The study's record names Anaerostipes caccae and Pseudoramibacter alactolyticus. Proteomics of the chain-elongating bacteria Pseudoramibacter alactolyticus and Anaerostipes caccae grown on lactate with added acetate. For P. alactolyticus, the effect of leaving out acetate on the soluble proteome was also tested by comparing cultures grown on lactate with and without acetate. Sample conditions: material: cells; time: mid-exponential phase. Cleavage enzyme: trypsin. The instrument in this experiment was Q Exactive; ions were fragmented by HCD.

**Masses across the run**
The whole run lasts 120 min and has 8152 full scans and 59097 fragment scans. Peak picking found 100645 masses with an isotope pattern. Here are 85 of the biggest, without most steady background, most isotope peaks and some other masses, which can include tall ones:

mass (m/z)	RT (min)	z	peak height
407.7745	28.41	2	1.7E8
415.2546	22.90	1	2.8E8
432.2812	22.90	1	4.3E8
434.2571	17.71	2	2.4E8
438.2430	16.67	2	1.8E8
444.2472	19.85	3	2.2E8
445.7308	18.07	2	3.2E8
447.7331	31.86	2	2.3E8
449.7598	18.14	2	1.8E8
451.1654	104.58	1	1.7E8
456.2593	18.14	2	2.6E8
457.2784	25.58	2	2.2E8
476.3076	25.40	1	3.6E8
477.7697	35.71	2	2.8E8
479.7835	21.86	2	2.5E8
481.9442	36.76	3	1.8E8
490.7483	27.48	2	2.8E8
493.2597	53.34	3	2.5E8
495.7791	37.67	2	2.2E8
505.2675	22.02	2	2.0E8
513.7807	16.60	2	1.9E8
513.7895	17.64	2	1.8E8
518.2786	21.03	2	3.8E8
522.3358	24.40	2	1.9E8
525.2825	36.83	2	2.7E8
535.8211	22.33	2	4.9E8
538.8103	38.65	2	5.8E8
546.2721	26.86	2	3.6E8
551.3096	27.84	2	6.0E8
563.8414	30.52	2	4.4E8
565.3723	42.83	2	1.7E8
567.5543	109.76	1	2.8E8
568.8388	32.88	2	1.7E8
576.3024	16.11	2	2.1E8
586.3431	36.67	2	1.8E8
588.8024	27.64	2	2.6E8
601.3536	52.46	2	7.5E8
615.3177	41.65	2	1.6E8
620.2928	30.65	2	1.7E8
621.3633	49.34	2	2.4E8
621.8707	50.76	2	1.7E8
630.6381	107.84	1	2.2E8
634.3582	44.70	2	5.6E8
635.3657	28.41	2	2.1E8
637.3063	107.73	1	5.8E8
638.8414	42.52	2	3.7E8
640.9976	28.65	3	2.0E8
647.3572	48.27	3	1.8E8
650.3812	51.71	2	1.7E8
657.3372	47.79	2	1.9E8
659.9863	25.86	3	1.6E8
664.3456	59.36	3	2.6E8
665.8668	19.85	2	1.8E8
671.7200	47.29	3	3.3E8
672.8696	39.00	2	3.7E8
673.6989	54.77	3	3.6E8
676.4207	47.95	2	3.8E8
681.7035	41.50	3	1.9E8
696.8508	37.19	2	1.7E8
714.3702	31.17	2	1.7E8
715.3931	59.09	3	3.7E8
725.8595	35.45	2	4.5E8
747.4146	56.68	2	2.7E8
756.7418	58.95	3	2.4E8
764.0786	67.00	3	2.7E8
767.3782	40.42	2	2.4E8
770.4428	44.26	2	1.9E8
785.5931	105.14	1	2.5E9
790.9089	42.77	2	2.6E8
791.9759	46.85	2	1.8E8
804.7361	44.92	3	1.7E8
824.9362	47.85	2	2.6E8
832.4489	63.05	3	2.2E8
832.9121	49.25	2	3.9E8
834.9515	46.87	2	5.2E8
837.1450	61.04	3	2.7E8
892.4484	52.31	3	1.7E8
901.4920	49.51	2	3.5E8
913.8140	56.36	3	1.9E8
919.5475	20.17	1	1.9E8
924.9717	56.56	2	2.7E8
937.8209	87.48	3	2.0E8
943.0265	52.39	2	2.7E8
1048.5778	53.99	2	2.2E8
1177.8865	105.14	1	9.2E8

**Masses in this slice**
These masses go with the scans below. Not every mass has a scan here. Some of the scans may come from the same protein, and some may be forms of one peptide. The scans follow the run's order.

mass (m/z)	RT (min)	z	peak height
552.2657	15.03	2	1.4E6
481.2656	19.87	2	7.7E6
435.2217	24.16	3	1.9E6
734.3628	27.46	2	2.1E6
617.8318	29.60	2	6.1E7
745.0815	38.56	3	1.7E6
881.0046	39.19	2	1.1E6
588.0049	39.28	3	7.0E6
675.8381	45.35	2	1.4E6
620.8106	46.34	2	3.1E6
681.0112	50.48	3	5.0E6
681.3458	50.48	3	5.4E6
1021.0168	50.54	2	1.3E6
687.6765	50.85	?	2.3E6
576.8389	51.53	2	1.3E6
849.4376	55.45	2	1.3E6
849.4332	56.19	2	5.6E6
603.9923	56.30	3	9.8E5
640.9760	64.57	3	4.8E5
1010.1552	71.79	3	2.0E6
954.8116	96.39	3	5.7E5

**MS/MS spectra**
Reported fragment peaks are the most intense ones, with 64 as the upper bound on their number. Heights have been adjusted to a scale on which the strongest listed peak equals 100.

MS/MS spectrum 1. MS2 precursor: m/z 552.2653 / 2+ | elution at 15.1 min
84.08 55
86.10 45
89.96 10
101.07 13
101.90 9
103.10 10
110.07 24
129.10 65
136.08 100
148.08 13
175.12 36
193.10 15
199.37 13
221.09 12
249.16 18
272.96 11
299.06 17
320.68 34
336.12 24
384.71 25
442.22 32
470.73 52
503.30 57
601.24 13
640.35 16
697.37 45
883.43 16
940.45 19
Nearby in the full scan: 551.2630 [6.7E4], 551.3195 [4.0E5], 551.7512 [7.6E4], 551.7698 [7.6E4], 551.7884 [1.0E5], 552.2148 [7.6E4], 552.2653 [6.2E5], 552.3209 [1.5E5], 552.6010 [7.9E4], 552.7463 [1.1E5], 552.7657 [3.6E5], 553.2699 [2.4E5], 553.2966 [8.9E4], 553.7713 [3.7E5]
Assignment: YGDAGHGGITR, 0.99
Marked peaks: 136.08 (imm Y) | 503.30 (y5) | 470.73 (y10 2+) | 86.10 (imm L/I) | 697.37 (y7) | 175.12 (y1) | 320.68 (y6 2+) | 442.22 (y9 2+) | 384.71 (y8 2+) | 110.07 (imm H) | 336.12 (b3) | 940.45 (y10) | 640.35 (y6) | 883.43 (y9) | 193.10 (a2) | 601.24 (b6) | 221.09 (b2)

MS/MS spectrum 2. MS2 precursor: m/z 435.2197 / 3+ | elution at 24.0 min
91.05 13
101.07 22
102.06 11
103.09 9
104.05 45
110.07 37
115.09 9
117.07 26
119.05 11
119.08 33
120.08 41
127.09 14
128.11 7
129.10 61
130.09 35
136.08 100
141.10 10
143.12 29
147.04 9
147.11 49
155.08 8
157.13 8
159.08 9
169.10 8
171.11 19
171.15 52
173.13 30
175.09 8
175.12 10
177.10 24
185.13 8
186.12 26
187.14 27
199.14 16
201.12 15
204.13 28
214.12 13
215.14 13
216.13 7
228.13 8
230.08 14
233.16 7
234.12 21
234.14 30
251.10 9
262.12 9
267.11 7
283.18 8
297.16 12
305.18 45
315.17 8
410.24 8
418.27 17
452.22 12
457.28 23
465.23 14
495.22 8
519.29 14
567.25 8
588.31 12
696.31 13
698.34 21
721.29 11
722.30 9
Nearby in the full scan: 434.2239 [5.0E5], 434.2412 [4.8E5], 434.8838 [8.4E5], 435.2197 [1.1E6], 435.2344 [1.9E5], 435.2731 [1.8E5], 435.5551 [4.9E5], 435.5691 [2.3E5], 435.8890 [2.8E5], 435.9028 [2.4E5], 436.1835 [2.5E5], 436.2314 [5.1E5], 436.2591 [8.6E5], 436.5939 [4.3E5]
Assignment: NFIHENMLASK, 0.99
Marked peaks: 129.10 (y1-H2O) | 147.11 (y1) | 305.18 (y3) | 104.05 (imm M) | 120.08 (imm F) | 110.07 (imm H) | 130.09 (y1-NH3) | 234.14 (y2) | 234.12 (a2) | 418.27 (y4) | 201.12 (y4-NH3 2+) | 465.23 (y8 2+) | 102.06 (imm E) | 262.12 (b2) | 216.13 (y2-H2O)

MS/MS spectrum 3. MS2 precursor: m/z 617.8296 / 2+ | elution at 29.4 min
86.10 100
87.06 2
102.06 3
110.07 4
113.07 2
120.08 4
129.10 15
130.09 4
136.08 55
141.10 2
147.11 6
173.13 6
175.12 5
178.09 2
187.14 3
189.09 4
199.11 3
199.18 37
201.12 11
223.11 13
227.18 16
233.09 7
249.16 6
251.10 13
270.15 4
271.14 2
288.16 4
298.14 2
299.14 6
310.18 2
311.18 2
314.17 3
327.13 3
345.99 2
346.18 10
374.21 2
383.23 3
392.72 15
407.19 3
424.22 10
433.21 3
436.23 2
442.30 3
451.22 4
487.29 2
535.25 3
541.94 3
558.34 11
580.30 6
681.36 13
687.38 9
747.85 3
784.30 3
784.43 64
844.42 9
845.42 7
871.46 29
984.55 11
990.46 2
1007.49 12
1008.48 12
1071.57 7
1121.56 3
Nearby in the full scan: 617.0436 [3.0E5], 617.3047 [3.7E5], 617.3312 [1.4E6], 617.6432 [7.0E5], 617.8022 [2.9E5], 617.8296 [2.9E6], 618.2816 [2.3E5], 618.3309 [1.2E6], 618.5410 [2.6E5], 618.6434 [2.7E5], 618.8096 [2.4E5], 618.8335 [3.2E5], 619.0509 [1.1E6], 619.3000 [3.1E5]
Assignment: YSLSPEALQAR, 0.99
Marked peaks: 86.10 (imm L/I) | 784.43 (y7) | 136.08 (imm Y) | 871.46 (y8) | 392.72 (y7 2+) | 251.10 (b2) | 223.11 (a2) | 558.34 (y5) | 201.12 (internal SL) | 984.55 (y9) | 346.18 (b3-H2O) | 687.38 (y6) | 1071.57 (y10) | 233.09 (b2-H2O) | 173.13 (internal SL-CO) | 175.12 (y1) | 288.16 (internal SLS) | 270.15 (internal SLS-H2O) | 451.22 (b4) | 314.17 (internal EAL) | 102.06 (imm E) | 433.21 (b4-H2O) | 487.29 (y4) | 374.21 (y3) | 298.14 (internal PEA) | 436.23 (y8 2+)
Probable second peptide in the scan: ILYYTGVNYK/2 at m/z 617.33, with 147.11 (y1) | 227.18 (b2) | 310.18 (y2) | 424.22 (y3) | 580.30 (y5) | 681.36 (y6) | 844.42 (y7)

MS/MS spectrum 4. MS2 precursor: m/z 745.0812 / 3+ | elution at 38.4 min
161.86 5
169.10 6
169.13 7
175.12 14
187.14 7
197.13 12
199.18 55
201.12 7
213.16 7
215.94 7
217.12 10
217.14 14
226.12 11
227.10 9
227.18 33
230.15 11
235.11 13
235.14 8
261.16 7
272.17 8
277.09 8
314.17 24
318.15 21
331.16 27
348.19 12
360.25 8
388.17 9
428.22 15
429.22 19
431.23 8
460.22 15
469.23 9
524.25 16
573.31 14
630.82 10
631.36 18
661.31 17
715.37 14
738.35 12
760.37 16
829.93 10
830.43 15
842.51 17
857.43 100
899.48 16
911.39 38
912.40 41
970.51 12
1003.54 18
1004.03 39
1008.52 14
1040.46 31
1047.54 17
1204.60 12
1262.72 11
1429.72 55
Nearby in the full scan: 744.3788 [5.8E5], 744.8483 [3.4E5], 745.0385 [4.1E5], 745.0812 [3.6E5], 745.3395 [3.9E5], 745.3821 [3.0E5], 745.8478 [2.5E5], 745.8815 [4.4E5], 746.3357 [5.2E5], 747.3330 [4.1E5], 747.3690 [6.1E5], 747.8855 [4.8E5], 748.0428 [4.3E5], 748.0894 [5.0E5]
Assignment: LIYALTKPQYAIPVHGEYR at M+1, 0.99
Marked peaks: 857.43 (y7) | 199.18 (a2) | 1429.72 (y12) | 1004.03 (y17 2+ 13C) | 227.18 (b2) | 331.16 (y5 2+) | 429.22 (y7 2+) | 1003.54 (y17 2+) | 661.31 (y5) | 760.37 (y6) | 524.25 (y4) | 460.22 (internal PQYA) | 175.12 (y1) | 715.37 (y12 2+) | 235.11 (internal YA) | 348.19 (internal IYA) | 970.51 (y8) | 197.13 (internal PV) | 1204.60 (y10) | 1262.72 (b11) | 226.12 (internal PQ) | 230.15 (internal TK) | 829.93 (y14 2+) | 169.13 (internal PV-CO)

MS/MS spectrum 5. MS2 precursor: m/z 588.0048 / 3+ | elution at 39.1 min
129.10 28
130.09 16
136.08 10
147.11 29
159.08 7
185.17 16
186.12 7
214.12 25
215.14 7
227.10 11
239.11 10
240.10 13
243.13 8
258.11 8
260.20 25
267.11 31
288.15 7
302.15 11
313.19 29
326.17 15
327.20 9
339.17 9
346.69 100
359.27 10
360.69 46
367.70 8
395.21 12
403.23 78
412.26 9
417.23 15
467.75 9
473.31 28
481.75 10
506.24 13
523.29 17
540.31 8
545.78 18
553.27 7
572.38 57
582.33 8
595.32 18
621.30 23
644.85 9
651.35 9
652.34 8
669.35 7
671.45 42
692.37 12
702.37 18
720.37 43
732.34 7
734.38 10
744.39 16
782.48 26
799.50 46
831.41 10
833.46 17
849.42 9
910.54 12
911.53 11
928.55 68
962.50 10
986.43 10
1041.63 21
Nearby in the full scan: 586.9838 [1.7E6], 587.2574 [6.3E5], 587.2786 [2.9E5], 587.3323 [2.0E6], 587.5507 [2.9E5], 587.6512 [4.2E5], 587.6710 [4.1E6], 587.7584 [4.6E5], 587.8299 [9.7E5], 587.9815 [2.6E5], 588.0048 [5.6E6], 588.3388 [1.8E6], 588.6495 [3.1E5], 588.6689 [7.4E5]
Assignment: HEKPEVIEQVVNVIK at M+1, 0.99
Marked peaks: 928.55 (y8) | 572.38 (y5) | 799.50 (y7) | 360.69 (b6 2+) | 720.37 (b6) | 671.45 (y6) | 267.11 (b2) | 313.19 (internal VVN) | 147.11 (y1) | 473.31 (y4) | 129.10 (y1-H2O) | 782.48 (y7-NH3) | 214.12 (internal VN) | 260.20 (y2) | 621.30 (b5) | 1041.63 (y9) | 595.32 (b10 2+) | 545.78 (b9 2+) | 702.37 (b6-H2O) | 833.46 (b7) | 130.09 (y1-NH3) | 417.23 (b7 2+) | 326.17 (internal PEV) | 240.10 (internal EQ-H2O) | 395.21 (b3) | 910.54 (y8-H2O) | 692.37 (a6) | 911.53 (y8-NH3) | 302.15 (b5-H2O 2+) | 227.10 (internal PE) | 481.75 (b8 2+) | 239.11 (a2) | 962.50 (b8) | 359.27 (y3) | 644.85 (b11 2+) | 327.20 (internal QVV) | 412.26 (internal VVNV) | 258.11 (internal EQ) | 243.13 (internal IE) | 215.14 (internal IE-CO) | 186.12 (internal VN-CO)

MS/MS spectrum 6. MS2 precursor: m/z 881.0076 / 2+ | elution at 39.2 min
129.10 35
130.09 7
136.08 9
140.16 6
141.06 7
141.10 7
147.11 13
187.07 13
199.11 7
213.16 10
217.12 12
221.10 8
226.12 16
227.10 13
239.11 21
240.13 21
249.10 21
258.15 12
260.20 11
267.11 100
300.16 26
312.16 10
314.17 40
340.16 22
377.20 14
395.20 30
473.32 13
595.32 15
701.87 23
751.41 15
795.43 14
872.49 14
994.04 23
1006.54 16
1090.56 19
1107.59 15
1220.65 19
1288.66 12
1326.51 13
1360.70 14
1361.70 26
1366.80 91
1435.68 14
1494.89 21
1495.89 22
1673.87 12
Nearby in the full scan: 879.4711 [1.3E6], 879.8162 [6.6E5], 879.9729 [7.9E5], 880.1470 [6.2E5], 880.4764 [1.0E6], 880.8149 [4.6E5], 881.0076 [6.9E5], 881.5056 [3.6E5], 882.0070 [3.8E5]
Assignment: HEKPEVIEQVVNVIK, 0.90
Marked peaks: 267.11 (b2) | 1366.80 (y12) | 129.10 (y1-H2O) | 395.20 (b3) | 701.87 (b12 2+) | 1495.89 (y13 13C) | 249.10 (b2-H2O) | 239.11 (a2) | 240.13 (internal EK-H2O) | 1494.89 (y13) | 1090.56 (b9) | 595.32 (b10 2+) | 751.41 (b13 2+) | 872.49 (precursor-NH3 2+) | 377.20 (b3-H2O) | 227.10 (internal PE) | 147.11 (y1) | 473.32 (y4) | 258.15 (internal EK) | 260.20 (y2) | 213.16 (internal VI) | 199.11 (internal PE-CO) | 130.09 (y1-NH3)

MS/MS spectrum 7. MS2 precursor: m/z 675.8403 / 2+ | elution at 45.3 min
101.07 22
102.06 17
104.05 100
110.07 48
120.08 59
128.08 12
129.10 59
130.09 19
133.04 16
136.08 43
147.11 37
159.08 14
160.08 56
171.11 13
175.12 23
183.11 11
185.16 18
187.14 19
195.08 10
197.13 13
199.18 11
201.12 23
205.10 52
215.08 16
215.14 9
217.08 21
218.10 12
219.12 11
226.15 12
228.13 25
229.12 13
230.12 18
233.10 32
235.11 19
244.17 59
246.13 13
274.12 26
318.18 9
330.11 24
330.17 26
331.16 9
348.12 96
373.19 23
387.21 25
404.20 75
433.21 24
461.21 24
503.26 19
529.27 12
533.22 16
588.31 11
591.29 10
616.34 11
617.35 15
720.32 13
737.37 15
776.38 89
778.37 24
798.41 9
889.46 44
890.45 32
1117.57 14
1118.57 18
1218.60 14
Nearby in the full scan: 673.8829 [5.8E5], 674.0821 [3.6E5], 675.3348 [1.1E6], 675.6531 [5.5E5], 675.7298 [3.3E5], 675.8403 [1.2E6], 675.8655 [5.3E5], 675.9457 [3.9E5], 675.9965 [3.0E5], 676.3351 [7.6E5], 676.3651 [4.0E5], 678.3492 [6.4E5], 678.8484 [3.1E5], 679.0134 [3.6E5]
Assignment: MTDLIC[Carbamidomethyl]IVC[Carbamidomethyl]PK at M+1, 0.99
Marked peaks: 104.05 (imm M) | 348.12 (b3) | 776.38 (y6) | 404.20 (y3) | 244.17 (y2) | 129.10 (y1-H2O) | 205.10 (a2) | 889.46 (y7) | 147.11 (y1) | 233.10 (b2) | 330.17 (internal TDL) | 274.12 (internal IC[Carbamidomethyl]) | 387.21 (internal LIC[Carbamidomethyl]) | 461.21 (b4) | 330.11 (b3-H2O) | 433.21 (a4) | 373.19 (internal C[Carbamidomethyl]IV) | 201.12 (internal DL-CO) | 217.08 (internal TD) | 503.26 (y4) | 130.09 (y1-NH3) | 1118.57 (y9 13C) | 533.22 (internal C[Carbamidomethyl]IVC[Carbamidomethyl]) | 133.04 (imm C(cam)) | 215.08 (b2-H2O) | 617.35 (y5 13C) | 1117.57 (y9) | 229.12 (internal DL) | 246.13 (internal IC[Carbamidomethyl]-CO) | 226.15 (y2-H2O) | 616.34 (y5)

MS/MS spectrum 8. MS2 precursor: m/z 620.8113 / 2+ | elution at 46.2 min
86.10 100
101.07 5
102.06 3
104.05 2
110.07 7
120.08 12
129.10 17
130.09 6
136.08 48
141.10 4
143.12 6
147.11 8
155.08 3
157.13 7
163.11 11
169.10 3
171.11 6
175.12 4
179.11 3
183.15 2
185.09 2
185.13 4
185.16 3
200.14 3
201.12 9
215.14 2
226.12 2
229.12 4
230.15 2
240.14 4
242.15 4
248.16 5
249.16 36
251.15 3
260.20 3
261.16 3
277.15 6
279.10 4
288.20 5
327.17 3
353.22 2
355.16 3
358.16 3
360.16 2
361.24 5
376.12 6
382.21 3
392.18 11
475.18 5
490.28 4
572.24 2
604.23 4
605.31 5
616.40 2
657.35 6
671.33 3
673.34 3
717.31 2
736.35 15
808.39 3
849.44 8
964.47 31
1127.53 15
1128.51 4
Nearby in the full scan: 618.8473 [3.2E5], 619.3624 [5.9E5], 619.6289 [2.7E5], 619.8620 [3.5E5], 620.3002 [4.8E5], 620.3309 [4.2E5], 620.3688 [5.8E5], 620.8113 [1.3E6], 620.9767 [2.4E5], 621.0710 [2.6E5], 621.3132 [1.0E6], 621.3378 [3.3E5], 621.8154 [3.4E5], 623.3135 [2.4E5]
Assignment: IYDIMDELTK, 0.99
Marked peaks: 86.10 (imm L/I) | 136.08 (imm Y) | 249.16 (a2) | 964.47 (y8) | 129.10 (y1-H2O) | 1127.53 (y9) | 736.35 (y6) | 392.18 (b3) | 201.12 (internal DI-CO) | 147.11 (y1) | 849.44 (y7) | 277.15 (b2) | 376.12 (internal MDE) | 130.09 (y1-NH3) | 248.16 (y2) | 361.24 (y3) | 475.18 (internal DIMD) | 605.31 (y5) | 490.28 (y4) | 229.12 (internal DI) | 279.10 (internal YD) | 358.16 (internal DEL) | 102.06 (imm E) | 104.05 (imm M) | 215.14 (internal LT) | 360.16 (internal DIM) | 230.15 (y2-H2O)

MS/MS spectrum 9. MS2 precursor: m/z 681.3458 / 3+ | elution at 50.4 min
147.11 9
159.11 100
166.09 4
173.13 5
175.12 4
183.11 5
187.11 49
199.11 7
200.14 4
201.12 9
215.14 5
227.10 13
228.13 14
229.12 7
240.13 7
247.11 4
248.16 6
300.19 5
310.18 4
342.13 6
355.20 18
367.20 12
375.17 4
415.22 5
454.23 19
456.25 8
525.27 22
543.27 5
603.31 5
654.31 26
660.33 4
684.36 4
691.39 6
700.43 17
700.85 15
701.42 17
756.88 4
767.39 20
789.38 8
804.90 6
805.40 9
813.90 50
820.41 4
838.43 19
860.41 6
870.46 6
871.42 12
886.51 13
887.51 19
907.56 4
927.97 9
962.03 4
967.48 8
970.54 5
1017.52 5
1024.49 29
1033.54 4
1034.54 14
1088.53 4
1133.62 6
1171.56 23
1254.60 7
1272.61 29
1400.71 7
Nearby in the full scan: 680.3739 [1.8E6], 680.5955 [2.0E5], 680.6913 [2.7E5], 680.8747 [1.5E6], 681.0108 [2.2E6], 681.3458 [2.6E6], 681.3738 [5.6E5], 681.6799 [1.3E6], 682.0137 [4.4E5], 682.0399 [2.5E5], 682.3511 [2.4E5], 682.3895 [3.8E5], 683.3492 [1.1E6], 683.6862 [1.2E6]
Assignment: SVLDPEKTFGEALEASGYK at M+1, 0.99
Marked peaks: 159.11 (a2) | 813.90 (y15 2+) | 187.11 (b2) | 1272.61 (y12) | 1024.49 (y10) | 654.31 (y6) | 1171.56 (y11) | 525.27 (y5) | 767.39 (y7) | 454.23 (y4) | 838.43 (y8) | 355.20 (internal PEK) | 700.85 (y13 2+) | 227.10 (internal PE) | 871.42 (y16 2+) | 367.20 (y3) | 805.40 (y15-NH3 2+) | 927.97 (y17 2+) | 201.12 (internal LD-CO) | 147.11 (y1) | 967.48 (y9) | 456.25 (internal PEKT) | 199.11 (internal PE-CO) | 1254.60 (y12-H2O) | 229.12 (internal LD) | 1400.71 (y13) | 870.46 (b8) | 342.13 (internal DPE) | 804.90 (y15-H2O 2+) | 415.22 (b4) | 603.31 (internal PEKTF) | 300.19 (b3) | 1017.52 (b9) | 310.18 (y2) | 660.33 (internal PEKTFG)

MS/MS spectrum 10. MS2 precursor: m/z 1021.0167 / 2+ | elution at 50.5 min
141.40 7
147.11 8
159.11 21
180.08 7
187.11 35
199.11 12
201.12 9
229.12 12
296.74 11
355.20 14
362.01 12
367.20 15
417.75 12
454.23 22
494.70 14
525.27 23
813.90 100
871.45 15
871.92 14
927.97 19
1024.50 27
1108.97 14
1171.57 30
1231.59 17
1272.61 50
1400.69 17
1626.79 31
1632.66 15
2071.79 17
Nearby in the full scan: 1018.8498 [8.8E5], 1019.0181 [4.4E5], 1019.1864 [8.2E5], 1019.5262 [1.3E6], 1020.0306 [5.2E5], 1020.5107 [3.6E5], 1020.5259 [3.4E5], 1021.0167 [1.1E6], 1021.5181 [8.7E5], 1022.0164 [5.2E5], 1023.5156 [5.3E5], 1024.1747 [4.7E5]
Assignment: SVLDPEKTFGEALEASGYK, 0.99
Marked peaks: 813.90 (y15 2+) | 1272.61 (y12) | 187.11 (b2) | 1626.79 (y15) | 1171.57 (y11) | 1024.50 (y10) | 525.27 (y5) | 454.23 (y4) | 159.11 (a2) | 927.97 (y17 2+) | 1400.69 (y13) | 367.20 (y3) | 355.20 (internal PEK) | 229.12 (internal LD) | 201.12 (internal LD-CO) | 147.11 (y1)

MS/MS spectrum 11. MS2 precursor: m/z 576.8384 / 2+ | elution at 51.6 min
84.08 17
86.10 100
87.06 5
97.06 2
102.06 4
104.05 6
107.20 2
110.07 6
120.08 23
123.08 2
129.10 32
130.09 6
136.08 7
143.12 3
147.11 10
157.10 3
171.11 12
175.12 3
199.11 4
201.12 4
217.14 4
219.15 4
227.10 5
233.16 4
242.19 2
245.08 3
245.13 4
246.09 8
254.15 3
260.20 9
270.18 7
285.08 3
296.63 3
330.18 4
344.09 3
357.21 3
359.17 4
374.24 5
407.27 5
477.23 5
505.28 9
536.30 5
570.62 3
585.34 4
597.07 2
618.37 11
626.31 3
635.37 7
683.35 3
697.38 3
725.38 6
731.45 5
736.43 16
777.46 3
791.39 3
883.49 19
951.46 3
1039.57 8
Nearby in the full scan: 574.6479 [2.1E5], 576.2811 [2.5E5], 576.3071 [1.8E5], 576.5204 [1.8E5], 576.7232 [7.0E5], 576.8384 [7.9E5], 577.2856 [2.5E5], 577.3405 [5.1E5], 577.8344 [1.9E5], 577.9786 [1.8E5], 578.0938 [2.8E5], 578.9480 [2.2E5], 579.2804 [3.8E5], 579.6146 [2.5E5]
Assignment: LGVFTVEFIK, 0.99
Marked peaks: 86.10 (imm L/I) | 129.10 (y1-H2O) | 120.08 (imm F) | 883.49 (y7) | 84.08 (imm K-NH3) | 736.43 (y6) | 171.11 (b2) | 147.11 (y1) | 260.20 (y2) | 1039.57 (y9) | 270.18 (b3) | 635.37 (y5) | 130.09 (y1-NH3) | 407.27 (y3) | 536.30 (y4) | 477.23 (internal FTVE) | 201.12 (internal TV) | 102.06 (imm E) | 143.12 (a2) | 157.10 (internal GV) | 242.19 (a3)

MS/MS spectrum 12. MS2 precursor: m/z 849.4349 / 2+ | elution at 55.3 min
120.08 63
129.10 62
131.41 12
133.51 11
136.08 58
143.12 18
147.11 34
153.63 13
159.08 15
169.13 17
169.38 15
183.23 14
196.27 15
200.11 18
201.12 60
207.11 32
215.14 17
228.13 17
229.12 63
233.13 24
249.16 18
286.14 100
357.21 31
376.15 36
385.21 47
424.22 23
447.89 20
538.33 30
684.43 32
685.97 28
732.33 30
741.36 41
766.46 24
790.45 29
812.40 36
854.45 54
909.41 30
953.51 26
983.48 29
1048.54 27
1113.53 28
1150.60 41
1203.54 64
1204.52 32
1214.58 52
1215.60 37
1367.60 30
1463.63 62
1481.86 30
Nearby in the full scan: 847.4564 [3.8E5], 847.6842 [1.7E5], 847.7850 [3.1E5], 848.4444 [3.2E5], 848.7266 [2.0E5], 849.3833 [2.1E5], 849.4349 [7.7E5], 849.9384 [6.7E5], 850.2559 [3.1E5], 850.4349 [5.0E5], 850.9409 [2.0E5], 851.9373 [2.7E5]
Assignment: DIGVVTC[Carbamidomethyl]VLGM[Oxidation]INYK, 0.99
Marked peaks: 286.14 (b3) | 229.12 (b2) | 129.10 (y1-H2O) | 201.12 (a2) | 136.08 (imm Y) | 854.45 (y7) | 1214.58 (y10) | 385.21 (b4) | 741.36 (y6) | 147.11 (y1) | 357.21 (a4) | 790.45 (y7-CH4SO) | 1113.53 (y9) | 953.51 (y8) | 424.22 (y3)

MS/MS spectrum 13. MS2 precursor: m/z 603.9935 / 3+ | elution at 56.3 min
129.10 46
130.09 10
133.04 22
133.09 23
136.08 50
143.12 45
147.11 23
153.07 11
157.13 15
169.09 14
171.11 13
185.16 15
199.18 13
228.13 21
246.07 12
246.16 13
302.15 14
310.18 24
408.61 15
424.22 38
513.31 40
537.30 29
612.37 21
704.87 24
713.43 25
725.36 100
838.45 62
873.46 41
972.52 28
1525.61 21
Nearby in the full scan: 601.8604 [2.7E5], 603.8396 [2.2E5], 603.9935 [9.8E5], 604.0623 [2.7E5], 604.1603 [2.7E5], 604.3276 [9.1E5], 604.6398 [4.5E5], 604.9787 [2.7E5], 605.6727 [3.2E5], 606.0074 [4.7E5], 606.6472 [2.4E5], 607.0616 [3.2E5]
Assignment: KDIGVVTC[Carbamidomethyl]VLGMINYK, 0.99
Marked peaks: 725.36 (y6) | 838.45 (y7) | 136.08 (imm Y) | 129.10 (y1-H2O) | 143.12 (internal IG-CO) | 873.46 (b8) | 513.31 (b5) | 424.22 (y3) | 537.30 (y4) | 972.52 (b9) | 713.43 (b7) | 310.18 (y2) | 147.11 (y1) | 133.04 (imm C(cam)) | 612.37 (b6) | 228.13 (internal IN) | 302.15 (internal LGM) | 171.11 (internal IG) | 130.09 (y1-NH3)

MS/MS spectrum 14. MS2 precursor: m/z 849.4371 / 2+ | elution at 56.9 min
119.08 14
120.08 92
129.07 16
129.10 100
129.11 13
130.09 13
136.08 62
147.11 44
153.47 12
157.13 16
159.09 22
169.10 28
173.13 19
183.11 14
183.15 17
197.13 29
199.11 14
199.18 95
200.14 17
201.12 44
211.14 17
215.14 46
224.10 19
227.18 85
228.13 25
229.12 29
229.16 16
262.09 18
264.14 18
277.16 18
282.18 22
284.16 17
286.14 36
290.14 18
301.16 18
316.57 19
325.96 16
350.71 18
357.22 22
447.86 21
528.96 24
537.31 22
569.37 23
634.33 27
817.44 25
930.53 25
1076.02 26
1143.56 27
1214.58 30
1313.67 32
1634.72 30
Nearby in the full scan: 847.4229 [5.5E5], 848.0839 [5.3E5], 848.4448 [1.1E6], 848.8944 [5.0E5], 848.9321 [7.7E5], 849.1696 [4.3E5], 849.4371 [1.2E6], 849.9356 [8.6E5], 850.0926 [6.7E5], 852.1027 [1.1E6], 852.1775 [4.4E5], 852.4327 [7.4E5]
The same precursor as scan 12, but 2 min later. The peaks in common include scan 12's b2, b3, y1 and y10.
Assignment: DIGVVTC[Carbamidomethyl]VLGM[Oxidation]INYK, 0.90
Marked peaks: 129.10 (y1-H2O) | 136.08 (imm Y) | 201.12 (a2) | 147.11 (y1) | 286.14 (b3) | 1313.67 (y11) | 1214.58 (y10) | 229.12 (b2) | 1143.56 (b11-H2O) | 357.22 (internal GVVT) | 537.31 (y4) | 130.09 (y1-NH3)

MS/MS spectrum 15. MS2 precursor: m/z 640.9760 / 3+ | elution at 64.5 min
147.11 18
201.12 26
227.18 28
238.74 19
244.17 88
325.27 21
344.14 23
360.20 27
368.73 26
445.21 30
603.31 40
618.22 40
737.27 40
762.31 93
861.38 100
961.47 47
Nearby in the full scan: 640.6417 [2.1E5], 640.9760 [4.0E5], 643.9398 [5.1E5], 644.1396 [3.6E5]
Assignment: LGFGDLLDEVVENC[Carbamidomethyl]DPK at M+1, 0.90
Marked peaks: 861.38 (y7) | 762.31 (y6) | 244.17 (y2) | 603.31 (b6) | 227.18 (internal LL) | 147.11 (y1)

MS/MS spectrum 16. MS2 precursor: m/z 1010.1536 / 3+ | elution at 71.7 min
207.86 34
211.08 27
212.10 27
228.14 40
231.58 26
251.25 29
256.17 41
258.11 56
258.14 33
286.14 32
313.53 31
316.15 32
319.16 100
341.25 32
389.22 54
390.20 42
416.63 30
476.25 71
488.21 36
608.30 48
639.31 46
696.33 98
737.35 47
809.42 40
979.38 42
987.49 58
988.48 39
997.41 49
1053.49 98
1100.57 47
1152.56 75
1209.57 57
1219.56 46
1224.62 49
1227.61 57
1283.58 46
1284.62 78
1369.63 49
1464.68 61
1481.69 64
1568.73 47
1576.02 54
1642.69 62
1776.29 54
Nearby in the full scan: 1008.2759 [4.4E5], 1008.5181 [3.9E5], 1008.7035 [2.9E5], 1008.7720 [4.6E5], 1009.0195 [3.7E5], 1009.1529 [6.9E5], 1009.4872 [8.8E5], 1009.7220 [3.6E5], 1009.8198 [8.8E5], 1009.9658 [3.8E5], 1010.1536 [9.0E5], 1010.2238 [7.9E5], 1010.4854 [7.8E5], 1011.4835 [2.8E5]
Assignment: DTVYYDKELVGYVQEAVDELGYSNQK at M+3, 0.75 or DTVYYDKELVGYVQ[Deamidated]EAVDELGYSNQK at M+2, 0.15
Marked peaks, taking the likeliest candidate: 1053.49 (y9) | 696.33 (y6) | 1152.56 (y10) | 476.25 (y4) | 1209.57 (b10-NH3) | 389.22 (y3) | 997.41 (b8-NH3) | 639.31 (y5) | 809.42 (y7) | 258.14 (y2-NH3) | 316.15 (b3) | 286.14 (internal AVD)

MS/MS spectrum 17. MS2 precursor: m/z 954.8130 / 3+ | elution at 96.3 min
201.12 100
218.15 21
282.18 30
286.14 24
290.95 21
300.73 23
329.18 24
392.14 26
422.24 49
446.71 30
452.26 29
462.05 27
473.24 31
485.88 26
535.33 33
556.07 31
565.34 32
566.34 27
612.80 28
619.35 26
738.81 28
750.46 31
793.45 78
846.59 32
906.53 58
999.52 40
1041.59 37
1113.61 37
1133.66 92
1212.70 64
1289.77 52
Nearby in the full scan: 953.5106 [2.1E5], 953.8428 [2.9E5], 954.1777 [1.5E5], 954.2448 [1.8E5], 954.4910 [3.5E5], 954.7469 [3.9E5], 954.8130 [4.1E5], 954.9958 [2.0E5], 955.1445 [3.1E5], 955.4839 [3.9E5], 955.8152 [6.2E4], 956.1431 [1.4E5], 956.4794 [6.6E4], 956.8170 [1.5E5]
Assignment: none found

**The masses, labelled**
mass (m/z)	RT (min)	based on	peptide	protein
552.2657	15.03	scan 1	YGDAGHGGITR	Amidase, hydantoinase/carbamoylase family (B0MHJ6)
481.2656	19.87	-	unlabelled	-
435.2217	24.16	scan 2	NFIHENMLASK	Amidase, hydantoinase/carbamoylase family (B0MHJ6)
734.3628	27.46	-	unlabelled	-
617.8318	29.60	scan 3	YSLSPEALQAR	Amidase, hydantoinase/carbamoylase family (B0MHJ6)
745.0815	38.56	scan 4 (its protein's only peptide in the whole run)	LIYALTKPQYAIPVHGEYR at M+1	rnj (rests on one peptide)
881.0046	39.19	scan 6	HEKPEVIEQVVNVIK	Amidase, hydantoinase/carbamoylase family (B0MHJ6)
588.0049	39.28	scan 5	HEKPEVIEQVVNVIK at M+1	Amidase, hydantoinase/carbamoylase family (B0MHJ6)
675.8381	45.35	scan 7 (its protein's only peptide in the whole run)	MTDLIC[Carbamidomethyl]IVC[Carbamidomethyl]PK at M+1	DUF1667 domain-containing protein (B0MGL5) (rests on one peptide)
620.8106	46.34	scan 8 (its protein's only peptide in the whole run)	IYDIMDELTK	DUF1667 domain-containing protein (B0MGL5) (rests on one peptide)
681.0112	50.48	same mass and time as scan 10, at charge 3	SVLDPEKTFGEALEASGYK	Amidase, hydantoinase/carbamoylase family (B0MHJ6)
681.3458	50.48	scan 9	SVLDPEKTFGEALEASGYK at M+1	Amidase, hydantoinase/carbamoylase family (B0MHJ6)
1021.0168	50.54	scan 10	SVLDPEKTFGEALEASGYK	Amidase, hydantoinase/carbamoylase family (B0MHJ6)
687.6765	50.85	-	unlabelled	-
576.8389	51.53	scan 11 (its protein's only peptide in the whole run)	LGVFTVEFIK	rnj (rests on one peptide)
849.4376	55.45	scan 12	DIGVVTC[Carbamidomethyl]VLGM[Oxidation]INYK	Amidase, hydantoinase/carbamoylase family (B0MHJ6)
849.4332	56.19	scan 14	DIGVVTC[Carbamidomethyl]VLGM[Oxidation]INYK	Amidase, hydantoinase/carbamoylase family (B0MHJ6)
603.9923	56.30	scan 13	KDIGVVTC[Carbamidomethyl]VLGMINYK	Amidase, hydantoinase/carbamoylase family (B0MHJ6)
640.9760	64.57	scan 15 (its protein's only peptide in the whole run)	LGFGDLLDEVVENC[Carbamidomethyl]DPK at M+1	der (rests on one peptide)
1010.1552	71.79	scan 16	DTVYYDKELVGYVQEAVDELGYSNQK at M+3 (uncertain)	Amidase, hydantoinase/carbamoylase family (B0MHJ6)
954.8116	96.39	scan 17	unlabelled	-

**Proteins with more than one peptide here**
- Scans 1, 2, 3, 5, 6, 9, 10, 12, 13, 14 and 16: 8 peptides of Amidase, hydantoinase/carbamoylase family (ANACAC_02958, B0MHJ6, Anaerostipes caccae). These scans cover residues 11-32, 145-174, 205-220, 292-306 and 326-351 of its 411 residues.
- Scans 4 and 11: 2 peptides of Ribonuclease J (rnj, B0MDY6, Anaerostipes caccae). These scans cover residues 239-248 and 484-502 of its 663 residues.
- Scans 7 and 8: 2 peptides of DUF1667 domain-containing protein (ANACAC_02733, B0MGL5, Anaerostipes caccae). These scans cover residues 1-11 and 75-84 of its 116 residues.